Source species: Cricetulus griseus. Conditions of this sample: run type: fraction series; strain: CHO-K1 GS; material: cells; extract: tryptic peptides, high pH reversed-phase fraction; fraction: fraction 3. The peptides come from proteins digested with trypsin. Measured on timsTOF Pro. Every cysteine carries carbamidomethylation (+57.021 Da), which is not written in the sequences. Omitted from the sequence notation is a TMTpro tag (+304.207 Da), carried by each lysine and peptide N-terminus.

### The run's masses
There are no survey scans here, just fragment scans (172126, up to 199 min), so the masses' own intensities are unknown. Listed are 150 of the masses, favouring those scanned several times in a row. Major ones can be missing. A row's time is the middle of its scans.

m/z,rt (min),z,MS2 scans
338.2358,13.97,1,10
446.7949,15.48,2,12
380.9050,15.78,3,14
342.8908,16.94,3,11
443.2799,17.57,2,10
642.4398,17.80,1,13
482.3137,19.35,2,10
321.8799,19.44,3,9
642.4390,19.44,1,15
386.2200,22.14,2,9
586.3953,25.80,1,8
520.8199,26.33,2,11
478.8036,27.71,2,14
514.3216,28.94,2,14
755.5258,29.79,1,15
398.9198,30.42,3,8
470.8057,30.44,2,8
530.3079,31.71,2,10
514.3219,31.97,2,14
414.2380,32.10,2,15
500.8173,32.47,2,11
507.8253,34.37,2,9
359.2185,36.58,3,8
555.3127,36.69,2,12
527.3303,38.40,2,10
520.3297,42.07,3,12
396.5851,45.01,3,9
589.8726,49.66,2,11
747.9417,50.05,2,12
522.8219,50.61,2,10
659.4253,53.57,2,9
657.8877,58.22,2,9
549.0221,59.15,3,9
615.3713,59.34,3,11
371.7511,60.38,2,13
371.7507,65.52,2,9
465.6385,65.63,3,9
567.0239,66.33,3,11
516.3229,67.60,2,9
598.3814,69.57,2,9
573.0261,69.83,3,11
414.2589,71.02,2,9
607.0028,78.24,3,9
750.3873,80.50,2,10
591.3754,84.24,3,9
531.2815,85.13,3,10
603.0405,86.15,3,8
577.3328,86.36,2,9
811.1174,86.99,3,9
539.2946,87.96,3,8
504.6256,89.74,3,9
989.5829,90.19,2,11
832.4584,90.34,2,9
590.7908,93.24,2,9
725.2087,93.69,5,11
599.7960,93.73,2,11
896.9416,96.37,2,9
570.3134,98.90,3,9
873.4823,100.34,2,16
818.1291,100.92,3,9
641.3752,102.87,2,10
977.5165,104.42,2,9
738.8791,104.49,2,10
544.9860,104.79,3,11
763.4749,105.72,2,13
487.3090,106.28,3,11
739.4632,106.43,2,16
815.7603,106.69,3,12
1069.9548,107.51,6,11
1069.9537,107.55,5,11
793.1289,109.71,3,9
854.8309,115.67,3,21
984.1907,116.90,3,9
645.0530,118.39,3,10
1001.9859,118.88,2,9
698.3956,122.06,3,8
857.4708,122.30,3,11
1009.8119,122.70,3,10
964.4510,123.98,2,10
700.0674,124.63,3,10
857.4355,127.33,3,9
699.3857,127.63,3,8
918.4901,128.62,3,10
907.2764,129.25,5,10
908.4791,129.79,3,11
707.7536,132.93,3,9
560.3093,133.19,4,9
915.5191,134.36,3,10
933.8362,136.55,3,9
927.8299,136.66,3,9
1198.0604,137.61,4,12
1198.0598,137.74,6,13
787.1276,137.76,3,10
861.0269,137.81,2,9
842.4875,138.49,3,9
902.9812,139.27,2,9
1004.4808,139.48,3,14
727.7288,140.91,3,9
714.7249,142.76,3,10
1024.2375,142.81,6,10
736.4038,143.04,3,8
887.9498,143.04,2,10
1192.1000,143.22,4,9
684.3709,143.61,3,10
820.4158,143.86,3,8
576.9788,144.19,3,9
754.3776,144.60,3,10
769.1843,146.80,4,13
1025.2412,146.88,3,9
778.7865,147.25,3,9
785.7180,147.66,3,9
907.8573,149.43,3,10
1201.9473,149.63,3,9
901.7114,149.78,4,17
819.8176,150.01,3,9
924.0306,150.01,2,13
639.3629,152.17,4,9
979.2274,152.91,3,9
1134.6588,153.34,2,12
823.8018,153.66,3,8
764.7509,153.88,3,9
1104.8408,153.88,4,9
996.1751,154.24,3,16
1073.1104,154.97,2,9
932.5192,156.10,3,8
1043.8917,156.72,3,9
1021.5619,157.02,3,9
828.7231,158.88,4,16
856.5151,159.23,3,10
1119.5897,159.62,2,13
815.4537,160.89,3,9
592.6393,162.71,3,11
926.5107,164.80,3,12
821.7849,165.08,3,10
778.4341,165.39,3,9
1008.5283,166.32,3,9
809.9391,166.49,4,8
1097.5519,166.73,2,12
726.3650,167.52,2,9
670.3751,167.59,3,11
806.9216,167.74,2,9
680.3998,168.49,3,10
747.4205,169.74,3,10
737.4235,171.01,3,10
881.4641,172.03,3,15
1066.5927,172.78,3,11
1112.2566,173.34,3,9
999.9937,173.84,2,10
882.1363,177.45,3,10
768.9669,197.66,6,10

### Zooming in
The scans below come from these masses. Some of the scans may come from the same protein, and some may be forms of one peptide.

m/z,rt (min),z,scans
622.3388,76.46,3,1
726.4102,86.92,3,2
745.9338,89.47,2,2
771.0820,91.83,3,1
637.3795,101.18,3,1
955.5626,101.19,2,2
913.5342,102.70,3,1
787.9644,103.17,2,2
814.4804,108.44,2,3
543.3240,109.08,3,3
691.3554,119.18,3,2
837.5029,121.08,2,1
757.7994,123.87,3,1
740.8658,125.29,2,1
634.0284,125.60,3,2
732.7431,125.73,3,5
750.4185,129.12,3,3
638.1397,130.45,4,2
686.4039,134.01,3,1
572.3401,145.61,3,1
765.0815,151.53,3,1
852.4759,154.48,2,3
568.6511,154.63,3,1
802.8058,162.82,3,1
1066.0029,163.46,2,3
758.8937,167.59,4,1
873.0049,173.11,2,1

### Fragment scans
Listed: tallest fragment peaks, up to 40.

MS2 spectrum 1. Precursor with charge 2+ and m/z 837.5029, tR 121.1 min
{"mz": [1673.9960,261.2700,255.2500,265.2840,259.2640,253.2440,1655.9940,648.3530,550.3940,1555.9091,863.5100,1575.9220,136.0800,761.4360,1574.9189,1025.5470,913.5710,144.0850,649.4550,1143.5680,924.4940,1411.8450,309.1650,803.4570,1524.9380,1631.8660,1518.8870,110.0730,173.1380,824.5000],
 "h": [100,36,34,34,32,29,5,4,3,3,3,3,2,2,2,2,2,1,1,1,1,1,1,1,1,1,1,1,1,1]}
Peak identities: y2 at 550.3940 | y3 at 649.4550 | y5 at 913.5710 | b3 at 648.3530 | b4 at 761.4360 | b5 at 924.4940 | b6 at 1025.5470 | prec at 1673.9960
Putative peptide: EVDIYTVKV (0.85)
Protein: type I protein arginine methyltransferase (Prmt1, A0A8C2MIT8)

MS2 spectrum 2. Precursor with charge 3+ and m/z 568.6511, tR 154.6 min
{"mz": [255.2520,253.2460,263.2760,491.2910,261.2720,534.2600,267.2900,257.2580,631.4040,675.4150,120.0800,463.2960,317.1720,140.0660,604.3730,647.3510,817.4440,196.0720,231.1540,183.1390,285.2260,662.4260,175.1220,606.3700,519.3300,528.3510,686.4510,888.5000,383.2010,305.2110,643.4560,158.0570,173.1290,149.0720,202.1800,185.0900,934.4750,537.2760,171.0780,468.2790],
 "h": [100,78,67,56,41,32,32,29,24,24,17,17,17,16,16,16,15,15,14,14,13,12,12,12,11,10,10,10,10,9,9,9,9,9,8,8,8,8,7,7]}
Peak identities: y1 at 175.1220 | y4 at 534.2600 | y5 at 647.3510 | y7 at 817.4440 | b1 at 491.2910 | b2 at 604.3730 | b3 at 675.4150 | a1 at 463.2960 | Imm-F at 120.0800 | whole tag at 305.2110
Putative peptide: WLAPDGLIFPDR (0.99)
Protein: type I protein arginine methyltransferase (Prmt1, A0A8C2MIT8)

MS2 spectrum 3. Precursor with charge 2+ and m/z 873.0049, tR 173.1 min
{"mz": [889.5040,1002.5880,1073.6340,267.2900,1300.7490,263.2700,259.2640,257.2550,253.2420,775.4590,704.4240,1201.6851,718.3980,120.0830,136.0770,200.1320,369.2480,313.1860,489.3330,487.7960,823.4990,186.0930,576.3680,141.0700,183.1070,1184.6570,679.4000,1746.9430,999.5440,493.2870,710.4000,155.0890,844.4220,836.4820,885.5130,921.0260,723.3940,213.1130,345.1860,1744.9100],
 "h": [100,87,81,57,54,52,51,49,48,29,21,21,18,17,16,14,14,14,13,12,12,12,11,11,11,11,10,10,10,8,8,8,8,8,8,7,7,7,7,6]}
Peak identities: b2 at 489.3330 | b3 at 576.3680 | b4 at 704.4240 | b5 at 775.4590 | b6 at 889.5040 | b7 at 1002.5880 | b8 at 1073.6340 | b9 at 1201.6851 | b10 at 1300.7490 | b9-NH3 at 1184.6570 | internal-IAQ at 313.1860
Putative peptide: LASQANIAQVLAEL (0.99)
Protein: AP-1 complex subunit beta-1-like isoform 1 (H671_7g18640, A0A061I0H5)

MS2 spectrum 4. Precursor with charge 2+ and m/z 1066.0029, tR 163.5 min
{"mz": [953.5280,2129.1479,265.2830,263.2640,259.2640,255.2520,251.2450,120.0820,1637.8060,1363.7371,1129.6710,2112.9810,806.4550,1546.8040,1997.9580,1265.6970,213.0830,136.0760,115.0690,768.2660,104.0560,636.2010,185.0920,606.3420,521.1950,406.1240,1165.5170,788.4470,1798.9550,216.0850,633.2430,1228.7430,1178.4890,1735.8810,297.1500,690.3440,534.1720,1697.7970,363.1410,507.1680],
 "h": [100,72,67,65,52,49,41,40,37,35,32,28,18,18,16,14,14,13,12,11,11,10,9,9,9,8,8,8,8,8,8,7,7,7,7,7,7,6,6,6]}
Peak identities: y6 at 768.2660 | y10 at 1178.4890 | b3 at 606.3420 | b5 at 806.4550 | b6 at 953.5280 | b10 at 1363.7371 | b12 at 1637.8060 | b15 at 1997.9580 | y5-H2O at 636.2010 | b5-H2O at 788.4470 | internal-NCM at 406.1240 | Imm-F at 120.0820
Putative peptide: DVSSLFPDVVNCMQTD (0.70)
Protein: AP-1 complex subunit beta-1-like isoform 1 (H671_7g18640, A0A061I0H5), if the peptide is right

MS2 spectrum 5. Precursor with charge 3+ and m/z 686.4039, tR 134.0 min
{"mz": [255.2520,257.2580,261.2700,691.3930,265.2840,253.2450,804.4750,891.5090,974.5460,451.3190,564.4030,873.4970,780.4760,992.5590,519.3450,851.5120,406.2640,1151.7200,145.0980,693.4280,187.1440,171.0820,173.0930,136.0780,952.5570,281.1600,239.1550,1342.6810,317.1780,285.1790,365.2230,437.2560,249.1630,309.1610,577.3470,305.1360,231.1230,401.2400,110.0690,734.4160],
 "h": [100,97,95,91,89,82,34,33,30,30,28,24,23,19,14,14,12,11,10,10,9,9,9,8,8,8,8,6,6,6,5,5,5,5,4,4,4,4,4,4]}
Peak identities: y1 at 451.3190 | y2 at 564.4030 | y4 at 780.4760 | y5 at 851.5120 | y6 at 952.5570 | b1 at 406.2640 | b2 at 519.3450 | b4 at 691.3930 | b5 at 804.4750 | b6 at 891.5090 | b7 at 992.5590 | b6-H2O at 873.4970 | b7-H2O at 974.5460
Putative peptide: TIGDLSTLTASEIK (0.99)
Protein: Telomere-associated protein RIF1 (Rif1, A0A9J7G6T6)

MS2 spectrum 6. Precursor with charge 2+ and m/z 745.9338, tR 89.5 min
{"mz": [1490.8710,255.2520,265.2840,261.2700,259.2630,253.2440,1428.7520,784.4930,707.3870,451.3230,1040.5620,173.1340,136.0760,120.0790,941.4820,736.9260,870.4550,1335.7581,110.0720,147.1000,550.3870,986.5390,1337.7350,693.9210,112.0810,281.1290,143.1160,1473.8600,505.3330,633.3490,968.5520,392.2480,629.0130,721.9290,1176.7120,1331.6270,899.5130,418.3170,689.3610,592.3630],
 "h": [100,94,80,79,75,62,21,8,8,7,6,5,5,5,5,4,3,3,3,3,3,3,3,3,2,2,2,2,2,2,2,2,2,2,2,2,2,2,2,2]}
Peak identities: y1 at 451.3230 | y2 at 550.3870 | y4 at 784.4930 | y5 at 899.5130 | y6 at 986.5390 | b1 at 392.2480 | b2 at 505.3330 | b3 at 592.3630 | b4 at 707.3870 | b5 at 870.4550 | b6 at 941.4820 | b7 at 1040.5620 | y6-H2O at 968.5520 | prec-H2O^2 at 736.9260 | prec at 1490.8710 | Imm-Y at 136.0760
Putative peptide: SISDYAVK (0.90)
Protein: type I protein arginine methyltransferase (Prmt1, A0A8C2MIT8)

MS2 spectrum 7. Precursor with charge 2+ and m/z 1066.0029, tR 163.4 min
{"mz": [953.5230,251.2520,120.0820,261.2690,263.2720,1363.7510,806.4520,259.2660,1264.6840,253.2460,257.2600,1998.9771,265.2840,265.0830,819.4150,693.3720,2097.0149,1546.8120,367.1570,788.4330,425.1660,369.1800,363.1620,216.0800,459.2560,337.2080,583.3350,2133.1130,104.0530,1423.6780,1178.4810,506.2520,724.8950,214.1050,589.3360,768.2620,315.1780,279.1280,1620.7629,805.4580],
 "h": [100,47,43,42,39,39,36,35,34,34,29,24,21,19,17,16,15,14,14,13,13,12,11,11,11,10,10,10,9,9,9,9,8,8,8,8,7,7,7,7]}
Peak identities: y6 at 768.2620 | y10 at 1178.4810 | b4 at 693.3720 | b5 at 806.4520 | b6 at 953.5230 | b9 at 1264.6840 | b10 at 1363.7510 | Imm-M at 104.0530 | Imm-F at 120.0820
Putative peptide: DVSSLFPDVVNCMQTD (0.85)
Protein: AP-1 complex subunit beta-1-like isoform 1 (H671_7g18640, A0A061I0H5)

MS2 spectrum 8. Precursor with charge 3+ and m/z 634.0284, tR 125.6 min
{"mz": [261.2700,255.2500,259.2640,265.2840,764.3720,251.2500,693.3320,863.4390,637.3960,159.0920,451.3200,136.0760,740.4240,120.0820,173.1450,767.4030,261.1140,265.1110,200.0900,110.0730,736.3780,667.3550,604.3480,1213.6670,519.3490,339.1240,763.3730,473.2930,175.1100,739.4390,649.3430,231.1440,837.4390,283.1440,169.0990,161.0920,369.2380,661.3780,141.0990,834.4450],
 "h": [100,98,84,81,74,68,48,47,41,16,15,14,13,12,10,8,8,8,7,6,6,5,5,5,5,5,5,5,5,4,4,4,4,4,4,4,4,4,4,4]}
Peak identities: y1 at 451.3200 | y2 at 637.3960 | b4 at 693.3320 | b5 at 764.3720 | b6 at 863.4390 | a5 at 736.3780 | Imm-W at 159.0920
Putative peptide: DASDAVVSTIWK (0.90)
Protein: Telomere-associated protein RIF1 (Rif1, A0A9J7G6T6)

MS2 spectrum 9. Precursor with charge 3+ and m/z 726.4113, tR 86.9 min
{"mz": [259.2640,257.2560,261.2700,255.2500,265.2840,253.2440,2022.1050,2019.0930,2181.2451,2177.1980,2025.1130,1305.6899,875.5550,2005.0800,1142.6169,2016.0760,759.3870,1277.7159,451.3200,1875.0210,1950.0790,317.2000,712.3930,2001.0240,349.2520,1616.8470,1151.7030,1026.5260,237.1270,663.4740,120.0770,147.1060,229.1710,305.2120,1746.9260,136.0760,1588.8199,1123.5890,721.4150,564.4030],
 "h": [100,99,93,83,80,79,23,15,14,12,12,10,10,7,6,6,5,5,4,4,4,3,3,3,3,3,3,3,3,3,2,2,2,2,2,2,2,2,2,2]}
Peak identities: y1 at 451.3200 | y3 at 712.3930 | y6 at 1026.5260 | b4 at 1151.7030 | whole tag at 305.2120
Putative peptide: WKEVAQDCTK (0.90)
Protein: Mitochondrial import receptor subunit TOM70 (A0A8C2L7S6)

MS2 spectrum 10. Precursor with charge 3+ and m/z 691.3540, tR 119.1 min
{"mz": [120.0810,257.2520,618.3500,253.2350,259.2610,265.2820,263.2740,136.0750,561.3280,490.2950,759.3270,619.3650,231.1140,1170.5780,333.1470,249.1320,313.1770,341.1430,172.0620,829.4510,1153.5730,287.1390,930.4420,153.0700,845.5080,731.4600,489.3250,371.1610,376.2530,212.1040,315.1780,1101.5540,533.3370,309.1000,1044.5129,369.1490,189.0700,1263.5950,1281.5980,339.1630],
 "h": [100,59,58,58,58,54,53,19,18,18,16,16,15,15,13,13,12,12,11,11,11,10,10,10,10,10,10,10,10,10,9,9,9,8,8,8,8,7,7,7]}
Peak identities: y5 at 759.3270 | b1 at 376.2530 | b4 at 731.4600 | b5 at 845.5080 | Imm-F at 120.0810 | Imm-Y at 136.0750
Putative peptide: AIELNPSNAVYFCNR (0.90)
Protein: Small glutamine-rich tetratricopeptide repeat-containing protein alpha (Sgta, A0A9J7G5B3)

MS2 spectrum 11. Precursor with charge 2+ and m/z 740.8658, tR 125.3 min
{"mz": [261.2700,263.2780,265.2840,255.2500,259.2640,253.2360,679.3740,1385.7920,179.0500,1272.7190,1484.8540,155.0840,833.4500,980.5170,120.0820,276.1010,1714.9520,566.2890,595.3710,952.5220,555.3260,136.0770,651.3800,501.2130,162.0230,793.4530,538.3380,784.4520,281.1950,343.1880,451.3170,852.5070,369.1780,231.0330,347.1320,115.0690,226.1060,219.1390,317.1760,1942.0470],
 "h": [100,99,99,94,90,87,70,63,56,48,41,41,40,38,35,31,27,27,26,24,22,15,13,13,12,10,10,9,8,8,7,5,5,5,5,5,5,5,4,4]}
Peak identities: y1 at 179.0500 | y2 at 276.1010 | y3 at 347.1320 | y5 at 501.2130 | b2 at 566.2890 | b3 at 679.3740 | b5 at 833.4500 | b6 at 980.5170 | a3 at 651.3800 | a6 at 952.5220 | Imm-F at 120.0820
Putative peptide: TCLPGFPGAPC (0.99)
Protein: Host cell factor 1 (H671_xg20129, A0A061HY31)

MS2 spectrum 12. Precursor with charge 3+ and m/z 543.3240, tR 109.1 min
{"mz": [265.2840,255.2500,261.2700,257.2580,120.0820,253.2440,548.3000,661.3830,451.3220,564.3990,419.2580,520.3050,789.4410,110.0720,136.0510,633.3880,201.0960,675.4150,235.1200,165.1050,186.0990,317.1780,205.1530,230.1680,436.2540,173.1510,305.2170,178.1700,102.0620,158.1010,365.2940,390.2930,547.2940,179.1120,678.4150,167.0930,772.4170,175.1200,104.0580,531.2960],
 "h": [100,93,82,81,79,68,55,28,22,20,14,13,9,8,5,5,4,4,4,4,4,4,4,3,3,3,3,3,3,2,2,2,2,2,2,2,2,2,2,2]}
Peak identities: y1 at 451.3220 | y2 at 564.3990 | b1 at 419.2580 | b2 at 548.3000 | b3 at 661.3830 | b4 at 789.4410 | b4-NH3 at 772.4170 | a2 at 520.3050 | a3 at 633.3880 | Imm-F at 120.0820 | whole tag at 305.2170
Putative peptide: NELQFQIK (0.99)
Protein: AP-1 complex subunit beta-1-like isoform 1 (H671_7g18640, A0A061I0H5)

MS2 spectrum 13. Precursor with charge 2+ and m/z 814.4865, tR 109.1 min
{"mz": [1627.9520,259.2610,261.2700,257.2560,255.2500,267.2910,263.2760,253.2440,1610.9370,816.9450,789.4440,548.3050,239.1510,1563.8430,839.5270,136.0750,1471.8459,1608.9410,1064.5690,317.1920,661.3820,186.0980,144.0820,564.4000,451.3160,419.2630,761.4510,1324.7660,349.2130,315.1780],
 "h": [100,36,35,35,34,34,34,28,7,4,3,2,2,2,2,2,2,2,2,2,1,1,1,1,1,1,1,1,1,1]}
The same neutral mass as scan 12, at another charge and at about the same time. Shared peaks include scan 12's b1, b2, b3, b4, y1 and y2.
Peak identities: y1 at 451.3160 | y2 at 564.4000 | y4 at 839.5270 | b1 at 419.2630 | b2 at 548.3050 | b3 at 661.3820 | b4 at 789.4440 | b6 at 1064.5690 | a4 at 761.4510
Putative peptide: NELQFQIK (0.85)
Protein: AP-1 complex subunit beta-1-like isoform 1 (H671_7g18640, A0A061I0H5)

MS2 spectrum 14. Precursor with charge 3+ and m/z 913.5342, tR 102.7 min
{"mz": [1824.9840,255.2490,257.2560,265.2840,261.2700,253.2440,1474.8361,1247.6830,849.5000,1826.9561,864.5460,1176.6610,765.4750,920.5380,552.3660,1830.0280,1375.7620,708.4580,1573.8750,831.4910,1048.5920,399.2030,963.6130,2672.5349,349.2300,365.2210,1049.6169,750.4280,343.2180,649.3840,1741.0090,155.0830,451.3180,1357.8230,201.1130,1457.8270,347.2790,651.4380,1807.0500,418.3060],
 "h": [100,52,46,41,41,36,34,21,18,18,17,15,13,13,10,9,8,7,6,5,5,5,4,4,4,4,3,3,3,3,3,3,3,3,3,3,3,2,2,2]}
Peak identities: y1 at 451.3180 | y2 at 552.3660 | y3 at 651.4380 | y4 at 708.4580 | y5 at 765.4750 | y6 at 864.5460 | y7 at 963.6130 | b4 at 649.3840 | b5 at 750.4280 | b6 at 849.5000 | b7 at 920.5380 | b8 at 1048.5920 | b9 at 1176.6610 | b10 at 1247.6830 | b11 at 1375.7620 | b12 at 1474.8361 | b13 at 1573.8750 | b6-H2O at 831.4910
Putative peptide: SGTVTVAQQAQVVTTVVGGVTK (0.99)
Protein: Host cell factor 1 (H671_xg20129, A0A061HY31)

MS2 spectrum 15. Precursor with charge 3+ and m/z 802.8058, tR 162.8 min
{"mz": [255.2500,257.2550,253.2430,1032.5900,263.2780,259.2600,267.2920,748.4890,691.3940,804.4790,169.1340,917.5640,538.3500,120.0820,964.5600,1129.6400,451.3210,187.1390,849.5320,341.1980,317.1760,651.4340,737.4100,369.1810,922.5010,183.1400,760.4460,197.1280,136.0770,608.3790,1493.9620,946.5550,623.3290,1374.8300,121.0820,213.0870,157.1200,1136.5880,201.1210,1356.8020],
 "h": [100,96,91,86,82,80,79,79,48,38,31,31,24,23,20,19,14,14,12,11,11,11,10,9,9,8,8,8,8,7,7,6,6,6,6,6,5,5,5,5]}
Peak identities: y1 at 451.3210 | y2 at 538.3500 | y3 at 651.4340 | y4 at 748.4890 | y5 at 849.5320 | y6 at 964.5600 | y10 at 1374.8300 | b4 at 691.3940 | b5 at 804.4790 | b6 at 917.5640 | b7 at 1032.5900 | b8 at 1129.6400 | y6-H2O at 946.5550 | y10-H2O at 1356.8020
Putative peptide: LASDLIDPVTLDTPLSK (0.99)
Protein: Telomere-associated protein RIF1 (Rif1, A0A9J7G6T6)

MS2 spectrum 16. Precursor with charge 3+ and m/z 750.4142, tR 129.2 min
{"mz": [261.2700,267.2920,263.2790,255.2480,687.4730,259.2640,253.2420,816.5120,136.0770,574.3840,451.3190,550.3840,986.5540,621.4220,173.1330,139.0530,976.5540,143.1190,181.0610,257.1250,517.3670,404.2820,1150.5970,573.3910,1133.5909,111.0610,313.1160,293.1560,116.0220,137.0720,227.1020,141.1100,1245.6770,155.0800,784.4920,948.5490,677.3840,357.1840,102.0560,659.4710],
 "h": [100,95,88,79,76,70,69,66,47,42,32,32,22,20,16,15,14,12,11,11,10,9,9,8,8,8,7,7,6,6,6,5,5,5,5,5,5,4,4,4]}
Relative to scan 6, the neutral mass is about 758.37 Da heavier. Recurring here: scan 6's y1, y2, y4 and y6. Moved by the same mass: that scan's b1 to 1150.5970 (b8 here).
Peak identities: y1 at 451.3190 | y2 at 550.3840 | y3 at 621.4220 | y4 at 784.4920 | y6 at 986.5540 | b1 at 404.2820 | b2 at 517.3670 | b3 at 574.3840 | b4 at 687.4730 | b5 at 816.5120 | b6 at 976.5540 | b8 at 1150.5970 | b9-H2O at 1245.6770 | a6 at 948.5490 | Imm-E at 102.0560 | Imm-Y at 136.0770
Putative peptide: VIGIECSSISDYAVK (0.99)
Protein: type I protein arginine methyltransferase (Prmt1, A0A8C2MIT8)

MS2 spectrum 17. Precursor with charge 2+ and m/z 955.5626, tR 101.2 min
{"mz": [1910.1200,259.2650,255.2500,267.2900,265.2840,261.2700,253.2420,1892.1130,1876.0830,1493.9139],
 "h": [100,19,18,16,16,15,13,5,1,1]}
Peak identities: prec at 1910.1200
Putative peptide: ISELGAGNGGVVTK (0.60)
Protein: Dual specificity mitogen-activated protein kinase kinase 2 (Map2k2, A0A8C2M187), if the peptide is right

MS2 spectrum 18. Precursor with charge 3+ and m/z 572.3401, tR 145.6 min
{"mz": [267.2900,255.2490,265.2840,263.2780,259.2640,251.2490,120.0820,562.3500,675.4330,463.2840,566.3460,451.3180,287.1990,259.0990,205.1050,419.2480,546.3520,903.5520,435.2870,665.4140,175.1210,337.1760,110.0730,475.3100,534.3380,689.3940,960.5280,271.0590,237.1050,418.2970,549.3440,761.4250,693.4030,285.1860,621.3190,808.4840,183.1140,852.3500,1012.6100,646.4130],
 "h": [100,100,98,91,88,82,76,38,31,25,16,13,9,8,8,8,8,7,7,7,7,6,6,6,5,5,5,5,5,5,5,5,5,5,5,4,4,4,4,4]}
Peak identities: y1 at 451.3180 | y2 at 566.3460 | y3 at 665.4140 | b2 at 463.2840 | b3 at 562.3500 | b4 at 675.4330 | b6 at 903.5520 | a2 at 435.2870 | Imm-F at 120.0820
Putative peptide: SAVLLDFVDK (0.85)
Protein: Phosphatase, orphan 2 (Phospho2, G3GU90)

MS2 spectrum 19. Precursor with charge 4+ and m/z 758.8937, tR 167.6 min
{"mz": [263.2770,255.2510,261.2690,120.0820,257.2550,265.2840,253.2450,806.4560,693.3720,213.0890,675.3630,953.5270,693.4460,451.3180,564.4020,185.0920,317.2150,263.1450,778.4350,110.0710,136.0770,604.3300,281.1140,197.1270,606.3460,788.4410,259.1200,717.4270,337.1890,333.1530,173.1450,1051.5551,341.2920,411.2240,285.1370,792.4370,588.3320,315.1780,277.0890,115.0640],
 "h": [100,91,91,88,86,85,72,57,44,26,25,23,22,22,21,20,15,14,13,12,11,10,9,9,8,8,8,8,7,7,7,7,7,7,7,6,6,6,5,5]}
Relative to scan 7, the neutral mass is about 901.55 Da heavier. Shared peaks include that scan's b4, b5 and b6.
Peak identities: y1 at 451.3180 | y2 at 564.4020 | y3 at 693.4460 | b3 at 606.3460 | b4 at 693.3720 | b5 at 806.4560 | b6 at 953.5270 | b3-H2O at 588.3320 | b4-H2O at 675.3630 | b5-H2O at 788.4410 | internal-PDVV at 411.2240 | Imm-F at 120.0820
Putative peptide: DVSSLFPDVVNCMQTDNLELK (0.90)
Protein: AP-1 complex subunit beta-1-like isoform 1 (H671_7g18640, A0A061I0H5)

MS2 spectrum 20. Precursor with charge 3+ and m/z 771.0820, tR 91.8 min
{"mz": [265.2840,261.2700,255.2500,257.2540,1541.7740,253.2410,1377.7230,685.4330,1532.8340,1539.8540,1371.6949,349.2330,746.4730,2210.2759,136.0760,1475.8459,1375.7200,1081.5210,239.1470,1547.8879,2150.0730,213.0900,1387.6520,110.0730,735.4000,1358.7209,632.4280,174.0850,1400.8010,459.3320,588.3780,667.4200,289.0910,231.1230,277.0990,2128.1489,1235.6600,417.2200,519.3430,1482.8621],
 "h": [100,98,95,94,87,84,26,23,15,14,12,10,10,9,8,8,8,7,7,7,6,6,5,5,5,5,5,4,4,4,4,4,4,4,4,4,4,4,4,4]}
Peak identities: y2 at 588.3780 | y3 at 685.4330 | b2 at 519.3430 | b3 at 632.4280 | b4 at 746.4730 | y3-H2O at 667.4200 | Imm-H at 110.0730 | Imm-Y at 136.0760
Putative peptide: LTLNCQNSYVEPHK (0.90)
Protein: Maspardin (Spg21, G3HUZ3)

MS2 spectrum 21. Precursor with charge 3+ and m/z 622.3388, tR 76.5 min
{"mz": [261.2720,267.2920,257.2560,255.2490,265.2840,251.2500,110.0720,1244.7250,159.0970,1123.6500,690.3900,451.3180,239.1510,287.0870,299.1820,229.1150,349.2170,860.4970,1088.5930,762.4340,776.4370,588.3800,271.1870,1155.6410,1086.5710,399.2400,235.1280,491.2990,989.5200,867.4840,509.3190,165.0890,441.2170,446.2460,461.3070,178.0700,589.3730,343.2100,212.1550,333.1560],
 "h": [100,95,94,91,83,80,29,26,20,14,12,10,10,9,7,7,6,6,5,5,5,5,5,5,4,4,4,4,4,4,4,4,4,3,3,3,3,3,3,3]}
Peak identities: y1 at 451.3180 | y2 at 588.3800 | b1 at 491.2990 | b3 at 690.3900 | b5 at 860.4970 | b6 at 989.5200 | y6-H2O at 1086.5710 | Imm-H at 110.0720
Putative peptide: WAQAVECQHK (0.90)
Protein: Telomere-associated protein RIF1 (Rif1, A0A9J7G6T6)

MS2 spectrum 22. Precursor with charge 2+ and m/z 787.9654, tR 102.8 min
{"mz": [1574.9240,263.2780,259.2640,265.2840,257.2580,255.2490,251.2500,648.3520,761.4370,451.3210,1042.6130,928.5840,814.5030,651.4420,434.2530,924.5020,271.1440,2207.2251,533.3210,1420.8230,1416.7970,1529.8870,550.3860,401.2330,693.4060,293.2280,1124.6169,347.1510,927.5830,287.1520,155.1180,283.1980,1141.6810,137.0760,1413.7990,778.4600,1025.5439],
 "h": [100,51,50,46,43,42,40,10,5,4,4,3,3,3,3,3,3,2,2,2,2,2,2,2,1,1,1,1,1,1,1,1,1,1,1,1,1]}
Against scan 1, this peptide measures about 99.07 Da lighter. Shared peaks include that scan's b3, b4, b5 and b6. Moved by the same mass: scan 1's y2 to 451.3210 (y1 here), y3 to 550.3860 (y2 here), y5 to 814.5030 (y4 here).
Peak identities: y1 at 451.3210 | y2 at 550.3860 | y3 at 651.4420 | y4 at 814.5030 | y5 at 927.5830 | y6 at 1042.6130 | y7 at 1141.6810 | b1 at 434.2530 | b2 at 533.3210 | b3 at 648.3520 | b4 at 761.4370 | b5 at 924.5020 | b6 at 1025.5439 | b7 at 1124.6169 | prec at 1574.9240
Putative peptide: EVDIYTVK (0.90)
Protein: type I protein arginine methyltransferase (Prmt1, A0A8C2MIT8)

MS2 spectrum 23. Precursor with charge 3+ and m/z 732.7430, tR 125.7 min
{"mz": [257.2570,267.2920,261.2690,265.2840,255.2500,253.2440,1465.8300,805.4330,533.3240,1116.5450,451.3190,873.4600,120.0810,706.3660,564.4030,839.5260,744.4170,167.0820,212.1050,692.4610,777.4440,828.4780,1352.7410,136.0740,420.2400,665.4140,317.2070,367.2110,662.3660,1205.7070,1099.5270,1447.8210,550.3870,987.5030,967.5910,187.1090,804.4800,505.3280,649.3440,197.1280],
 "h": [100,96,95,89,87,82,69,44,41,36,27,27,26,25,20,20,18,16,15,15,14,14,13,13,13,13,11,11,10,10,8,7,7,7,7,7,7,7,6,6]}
Against scan 13, the neutral mass is about 568.25 Da heavier. The peaks in common include that scan's y1, y2 and y4. Shifted by that mass: that scan's b1 to 987.5030 (b6 here), b2 to 1116.5450 (b7 here).
Peak identities: y1 at 451.3190 | y2 at 564.4030 | y3 at 692.4610 | y4 at 839.5260 | y5 at 967.5910 | b1 at 420.2400 | b2 at 533.3240 | b4 at 744.4170 | b5 at 873.4600 | b6 at 987.5030 | b7 at 1116.5450 | b7-NH3 at 1099.5270 | a2 at 505.3280 | Imm-F at 120.0810
Putative peptide: DIPNENELQFQIK (0.99)
Protein: AP-1 complex subunit beta-1-like isoform 1 (H671_7g18640, A0A061I0H5)
Probably co-isolated: DGTAGVPNLQLYDVK, 3+, precursor 733.41. Ions: y2 at 550.3870 | b4 at 649.3440 | y3 at 665.4140 | b5 at 706.3660 | b6 at 805.4330 | y4 at 828.4780

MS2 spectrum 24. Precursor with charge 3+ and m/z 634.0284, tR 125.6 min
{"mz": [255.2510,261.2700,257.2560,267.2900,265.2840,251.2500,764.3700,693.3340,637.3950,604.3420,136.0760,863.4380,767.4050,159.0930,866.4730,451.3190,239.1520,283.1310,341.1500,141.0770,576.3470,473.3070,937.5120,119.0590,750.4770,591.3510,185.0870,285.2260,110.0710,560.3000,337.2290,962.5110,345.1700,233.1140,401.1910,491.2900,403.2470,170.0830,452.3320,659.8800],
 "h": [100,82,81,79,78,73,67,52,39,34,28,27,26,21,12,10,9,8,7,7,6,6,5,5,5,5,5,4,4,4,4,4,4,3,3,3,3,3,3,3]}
The same precursor as scan 8 and at about the same time. Shared peaks include scan 8's b4, b5, b6, y1 and y2.
Peak identities: y1 at 451.3190 | y2 at 637.3950 | y3 at 750.4770 | b4 at 693.3340 | b5 at 764.3700 | b6 at 863.4380 | b7 at 962.5110 | b3-H2O at 560.3000 | Imm-W at 159.0930
Putative peptide: DASDAVVSTIWK (0.99)
Protein: Telomere-associated protein RIF1 (Rif1, A0A9J7G6T6)

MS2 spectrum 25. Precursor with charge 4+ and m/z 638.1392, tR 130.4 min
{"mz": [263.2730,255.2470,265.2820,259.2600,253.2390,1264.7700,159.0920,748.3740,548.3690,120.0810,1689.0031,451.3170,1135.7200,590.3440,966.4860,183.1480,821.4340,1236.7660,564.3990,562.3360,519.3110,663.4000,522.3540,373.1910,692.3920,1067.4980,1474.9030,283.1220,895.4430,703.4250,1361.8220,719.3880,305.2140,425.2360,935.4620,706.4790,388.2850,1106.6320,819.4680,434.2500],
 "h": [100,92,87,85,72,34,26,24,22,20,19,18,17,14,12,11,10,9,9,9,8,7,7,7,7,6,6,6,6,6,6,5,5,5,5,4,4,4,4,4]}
Peak identities: y1 at 451.3170 | y2 at 548.3690 | y3 at 663.4000 | b2 at 519.3110 | b3 at 590.3440 | b4 at 703.4250 | b5 at 1135.7200 | b6 at 1264.7700 | b7 at 1361.8220 | b8 at 1474.9030 | b10 at 1689.0031 | whole tag at 305.2140
Putative peptide: DVAIKEPLVDVVDPK (0.99)
Protein: type I protein arginine methyltransferase (Prmt1, A0A8C2MIT8)
Probably co-isolated: EQADFAIEALAK, 3+, precursor 638.69. Ions: y2 at 522.3540 | y4 at 706.4790 | b4 at 748.3740 | b5 at 895.4430 | b6 at 966.4860

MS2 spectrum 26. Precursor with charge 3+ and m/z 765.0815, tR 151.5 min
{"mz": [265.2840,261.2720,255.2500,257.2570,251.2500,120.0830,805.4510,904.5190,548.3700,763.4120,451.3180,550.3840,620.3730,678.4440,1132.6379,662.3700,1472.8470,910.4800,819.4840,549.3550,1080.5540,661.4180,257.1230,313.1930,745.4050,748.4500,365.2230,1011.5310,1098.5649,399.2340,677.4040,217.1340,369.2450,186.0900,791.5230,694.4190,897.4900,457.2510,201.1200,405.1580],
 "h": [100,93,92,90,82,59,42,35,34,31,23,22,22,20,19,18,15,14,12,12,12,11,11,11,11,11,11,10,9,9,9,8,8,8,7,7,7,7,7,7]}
Peak identities: y1 at 451.3180 | y2 at 550.3840 | y3 at 678.4440 | y4 at 791.5230 | b3 at 662.3700 | b4 at 763.4120 | b5 at 910.4800 | b6 at 1011.5310 | b7 at 1098.5649 | y3-NH3 at 661.4180 | b4-H2O at 745.4050 | b7-H2O at 1080.5540 | internal-PFC at 405.1580 | Imm-F at 120.0830
Putative peptide: EDLTFTSPFCLQVK (0.99)
Protein: type I protein arginine methyltransferase (Prmt1, A0A8C2MIT8)

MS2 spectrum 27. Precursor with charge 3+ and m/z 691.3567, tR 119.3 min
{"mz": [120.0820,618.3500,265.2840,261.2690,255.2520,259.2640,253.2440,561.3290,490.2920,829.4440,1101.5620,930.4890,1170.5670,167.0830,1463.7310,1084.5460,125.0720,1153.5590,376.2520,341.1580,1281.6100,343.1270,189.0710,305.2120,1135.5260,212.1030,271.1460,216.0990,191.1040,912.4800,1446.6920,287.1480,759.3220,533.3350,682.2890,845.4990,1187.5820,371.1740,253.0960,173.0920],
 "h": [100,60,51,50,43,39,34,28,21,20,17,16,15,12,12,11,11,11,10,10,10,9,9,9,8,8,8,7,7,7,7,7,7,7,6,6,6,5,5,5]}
The same precursor as scan 10 and at about the same time. The peaks in common include that scan's b1, b5 and y5.
Peak identities: y5 at 759.3220 | b1 at 376.2520 | b5 at 845.4990 | Imm-F at 120.0820 | whole tag at 305.2120
Putative peptide: AIELNPSNAVYFCNR (0.60)
Protein: Small glutamine-rich tetratricopeptide repeat-containing protein alpha (Sgta, A0A9J7G5B3), if the peptide is right

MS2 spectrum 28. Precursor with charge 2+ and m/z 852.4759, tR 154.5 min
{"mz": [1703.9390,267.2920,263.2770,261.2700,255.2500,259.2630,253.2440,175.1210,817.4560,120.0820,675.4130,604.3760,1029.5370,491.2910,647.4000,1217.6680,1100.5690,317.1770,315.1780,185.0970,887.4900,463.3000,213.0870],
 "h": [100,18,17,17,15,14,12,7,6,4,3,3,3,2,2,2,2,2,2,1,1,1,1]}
The same neutral mass as scan 2, at another charge and at about the same time. The peaks in common include that scan's b1, b2, b3, y1 and y7.
Peak identities: y1 at 175.1210 | y7 at 817.4560 | y9 at 1029.5370 | y10 at 1100.5690 | b1 at 491.2910 | b2 at 604.3760 | b3 at 675.4130 | b5 at 887.4900 | a1 at 463.3000 | prec at 1703.9390 | Imm-F at 120.0820
Putative peptide: WLAPDGLIFPDR (0.90)
Protein: type I protein arginine methyltransferase (Prmt1, A0A8C2MIT8)

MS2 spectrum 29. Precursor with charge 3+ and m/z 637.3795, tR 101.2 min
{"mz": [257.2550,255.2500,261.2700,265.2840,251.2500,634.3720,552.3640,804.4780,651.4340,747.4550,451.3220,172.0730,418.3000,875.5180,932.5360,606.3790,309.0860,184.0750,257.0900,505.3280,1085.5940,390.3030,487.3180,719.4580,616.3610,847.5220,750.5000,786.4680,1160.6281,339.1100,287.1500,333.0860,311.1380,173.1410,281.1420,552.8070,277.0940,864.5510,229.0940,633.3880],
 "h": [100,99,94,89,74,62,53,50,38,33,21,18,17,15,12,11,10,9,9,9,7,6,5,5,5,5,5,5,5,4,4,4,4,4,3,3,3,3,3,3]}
Peak identities: y1 at 451.3220 | y2 at 552.3640 | y3 at 651.4340 | y4 at 750.5000 | y6 at 864.5510 | b1 at 418.3000 | b2 at 505.3280 | b3 at 634.3720 | b4 at 747.4550 | b5 at 804.4780 | b6 at 875.5180 | b7 at 932.5360 | b10 at 1160.6281 | y6-NH3 at 847.5220 | b2-H2O at 487.3180 | b3-H2O at 616.3610 | b5-H2O at 786.4680 | b9-H2O at 1085.5940 | a1 at 390.3030 | a3 at 606.3790 | a4 at 719.4580 | internal-GN at 172.0730 | internal-GNG at 229.0940
Putative peptide: ISELGAGNGGVVTK (0.99)
Protein: Dual specificity mitogen-activated protein kinase kinase 2 (Map2k2, A0A8C2M187)

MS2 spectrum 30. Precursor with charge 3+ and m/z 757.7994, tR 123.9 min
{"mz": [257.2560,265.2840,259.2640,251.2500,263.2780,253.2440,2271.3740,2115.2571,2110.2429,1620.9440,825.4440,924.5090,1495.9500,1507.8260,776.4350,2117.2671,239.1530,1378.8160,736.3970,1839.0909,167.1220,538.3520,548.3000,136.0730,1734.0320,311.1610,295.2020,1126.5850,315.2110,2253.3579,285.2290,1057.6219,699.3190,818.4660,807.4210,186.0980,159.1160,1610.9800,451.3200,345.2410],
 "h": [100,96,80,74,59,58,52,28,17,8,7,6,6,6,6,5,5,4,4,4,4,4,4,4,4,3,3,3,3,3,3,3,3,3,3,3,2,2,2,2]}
Peak identities: y1 at 451.3200 | y2 at 538.3520 | y11 at 1839.0909 | b2 at 548.3000 | b7 at 1378.8160 | b9 at 1620.9440 | b10 at 1734.0320 | prec at 2271.3740
Putative peptide: QDLDKGLELISK (0.90)
Protein: Mitochondrial import receptor subunit TOM70 (A0A8C2L7S6)

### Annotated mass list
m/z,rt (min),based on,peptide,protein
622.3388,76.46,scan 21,WAQAVECQHK,Rif1
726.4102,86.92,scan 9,WKEVAQDCTK,Mitochondrial import receptor subunit TOM70 (A0A8C2L7S6)
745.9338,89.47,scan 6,SISDYAVK,Prmt1
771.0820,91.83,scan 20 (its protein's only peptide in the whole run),LTLNCQNSYVEPHK,Spg21 (rests on one peptide)
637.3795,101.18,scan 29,ISELGAGNGGVVTK,Map2k2
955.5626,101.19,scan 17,ISELGAGNGGVVTK (uncertain),"Map2k2, if the peptide is right"
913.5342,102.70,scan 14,SGTVTVAQQAQVVTTVVGGVTK,Host cell factor 1 (A0A061HY31)
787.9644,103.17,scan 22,EVDIYTVK,Prmt1
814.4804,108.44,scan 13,NELQFQIK,AP-1 complex subunit beta-1-like isoform 1 (A0A061I0H5)
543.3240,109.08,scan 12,NELQFQIK,AP-1 complex subunit beta-1-like isoform 1 (A0A061I0H5)
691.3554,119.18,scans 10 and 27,AIELNPSNAVYFCNR,Sgta
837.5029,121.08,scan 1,EVDIYTVKV,Prmt1
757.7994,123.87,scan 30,QDLDKGLELISK,Mitochondrial import receptor subunit TOM70 (A0A8C2L7S6)
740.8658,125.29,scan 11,TCLPGFPGAPC,Host cell factor 1 (A0A061HY31)
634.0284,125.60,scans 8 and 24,DASDAVVSTIWK,Rif1
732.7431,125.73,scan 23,DIPNENELQFQIK,AP-1 complex subunit beta-1-like isoform 1 (A0A061I0H5)
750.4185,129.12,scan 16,VIGIECSSISDYAVK,Prmt1
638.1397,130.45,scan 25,DVAIKEPLVDVVDPK,Prmt1
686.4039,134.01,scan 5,TIGDLSTLTASEIK,Rif1
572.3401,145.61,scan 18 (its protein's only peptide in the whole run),SAVLLDFVDK,Phospho2 (rests on one peptide)
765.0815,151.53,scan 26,EDLTFTSPFCLQVK,Prmt1
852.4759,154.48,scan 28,WLAPDGLIFPDR,Prmt1
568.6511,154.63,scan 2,WLAPDGLIFPDR,Prmt1
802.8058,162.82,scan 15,LASDLIDPVTLDTPLSK,Rif1
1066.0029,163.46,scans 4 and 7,DVSSLFPDVVNCMQTD,AP-1 complex subunit beta-1-like isoform 1 (A0A061I0H5)
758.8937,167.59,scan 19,DVSSLFPDVVNCMQTDNLELK,AP-1 complex subunit beta-1-like isoform 1 (A0A061I0H5)
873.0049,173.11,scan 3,LASQANIAQVLAEL,AP-1 complex subunit beta-1-like isoform 1 (A0A061I0H5)

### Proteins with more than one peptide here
- Scans 1, 2, 6, 16, 22, 25, 26 and 28: 7 peptides of type I protein arginine methyltransferase (Prmt1, A0A8C2MIT8). These scans cover residues 114-128, 184-195, 229-243 and 254-276 of its 371 residues.
- Scans 3, 7, 12, 13, 19 and 23: 5 peptides of AP-1 complex subunit beta-1-like isoform 1 (H671_7g18640, A0A061I0H5). These scans cover residues 46-66, 345-358 and 857-869 of its 978 residues. Scan 4 may belong here too.
- Scans 5, 8, 15, 21 and 24: 4 peptides of Telomere-associated protein RIF1 (Rif1, A0A9J7G6T6). These scans cover residues 491-502, 1690-1699, 2287-2300 and 2357-2373 of its 2429 residues.
- Scans 9 and 30: 2 peptides of Mitochondrial import receptor subunit TOM70 (A0A8C2L7S6). These scans cover residues 174-183 and 541-552 of its 624 residues.
- Scans 11 and 14: 2 peptides of Host cell factor 1 (H671_xg20129, A0A061HY31). These scans cover residues 638-659 and 1939-1949 of its 2315 residues.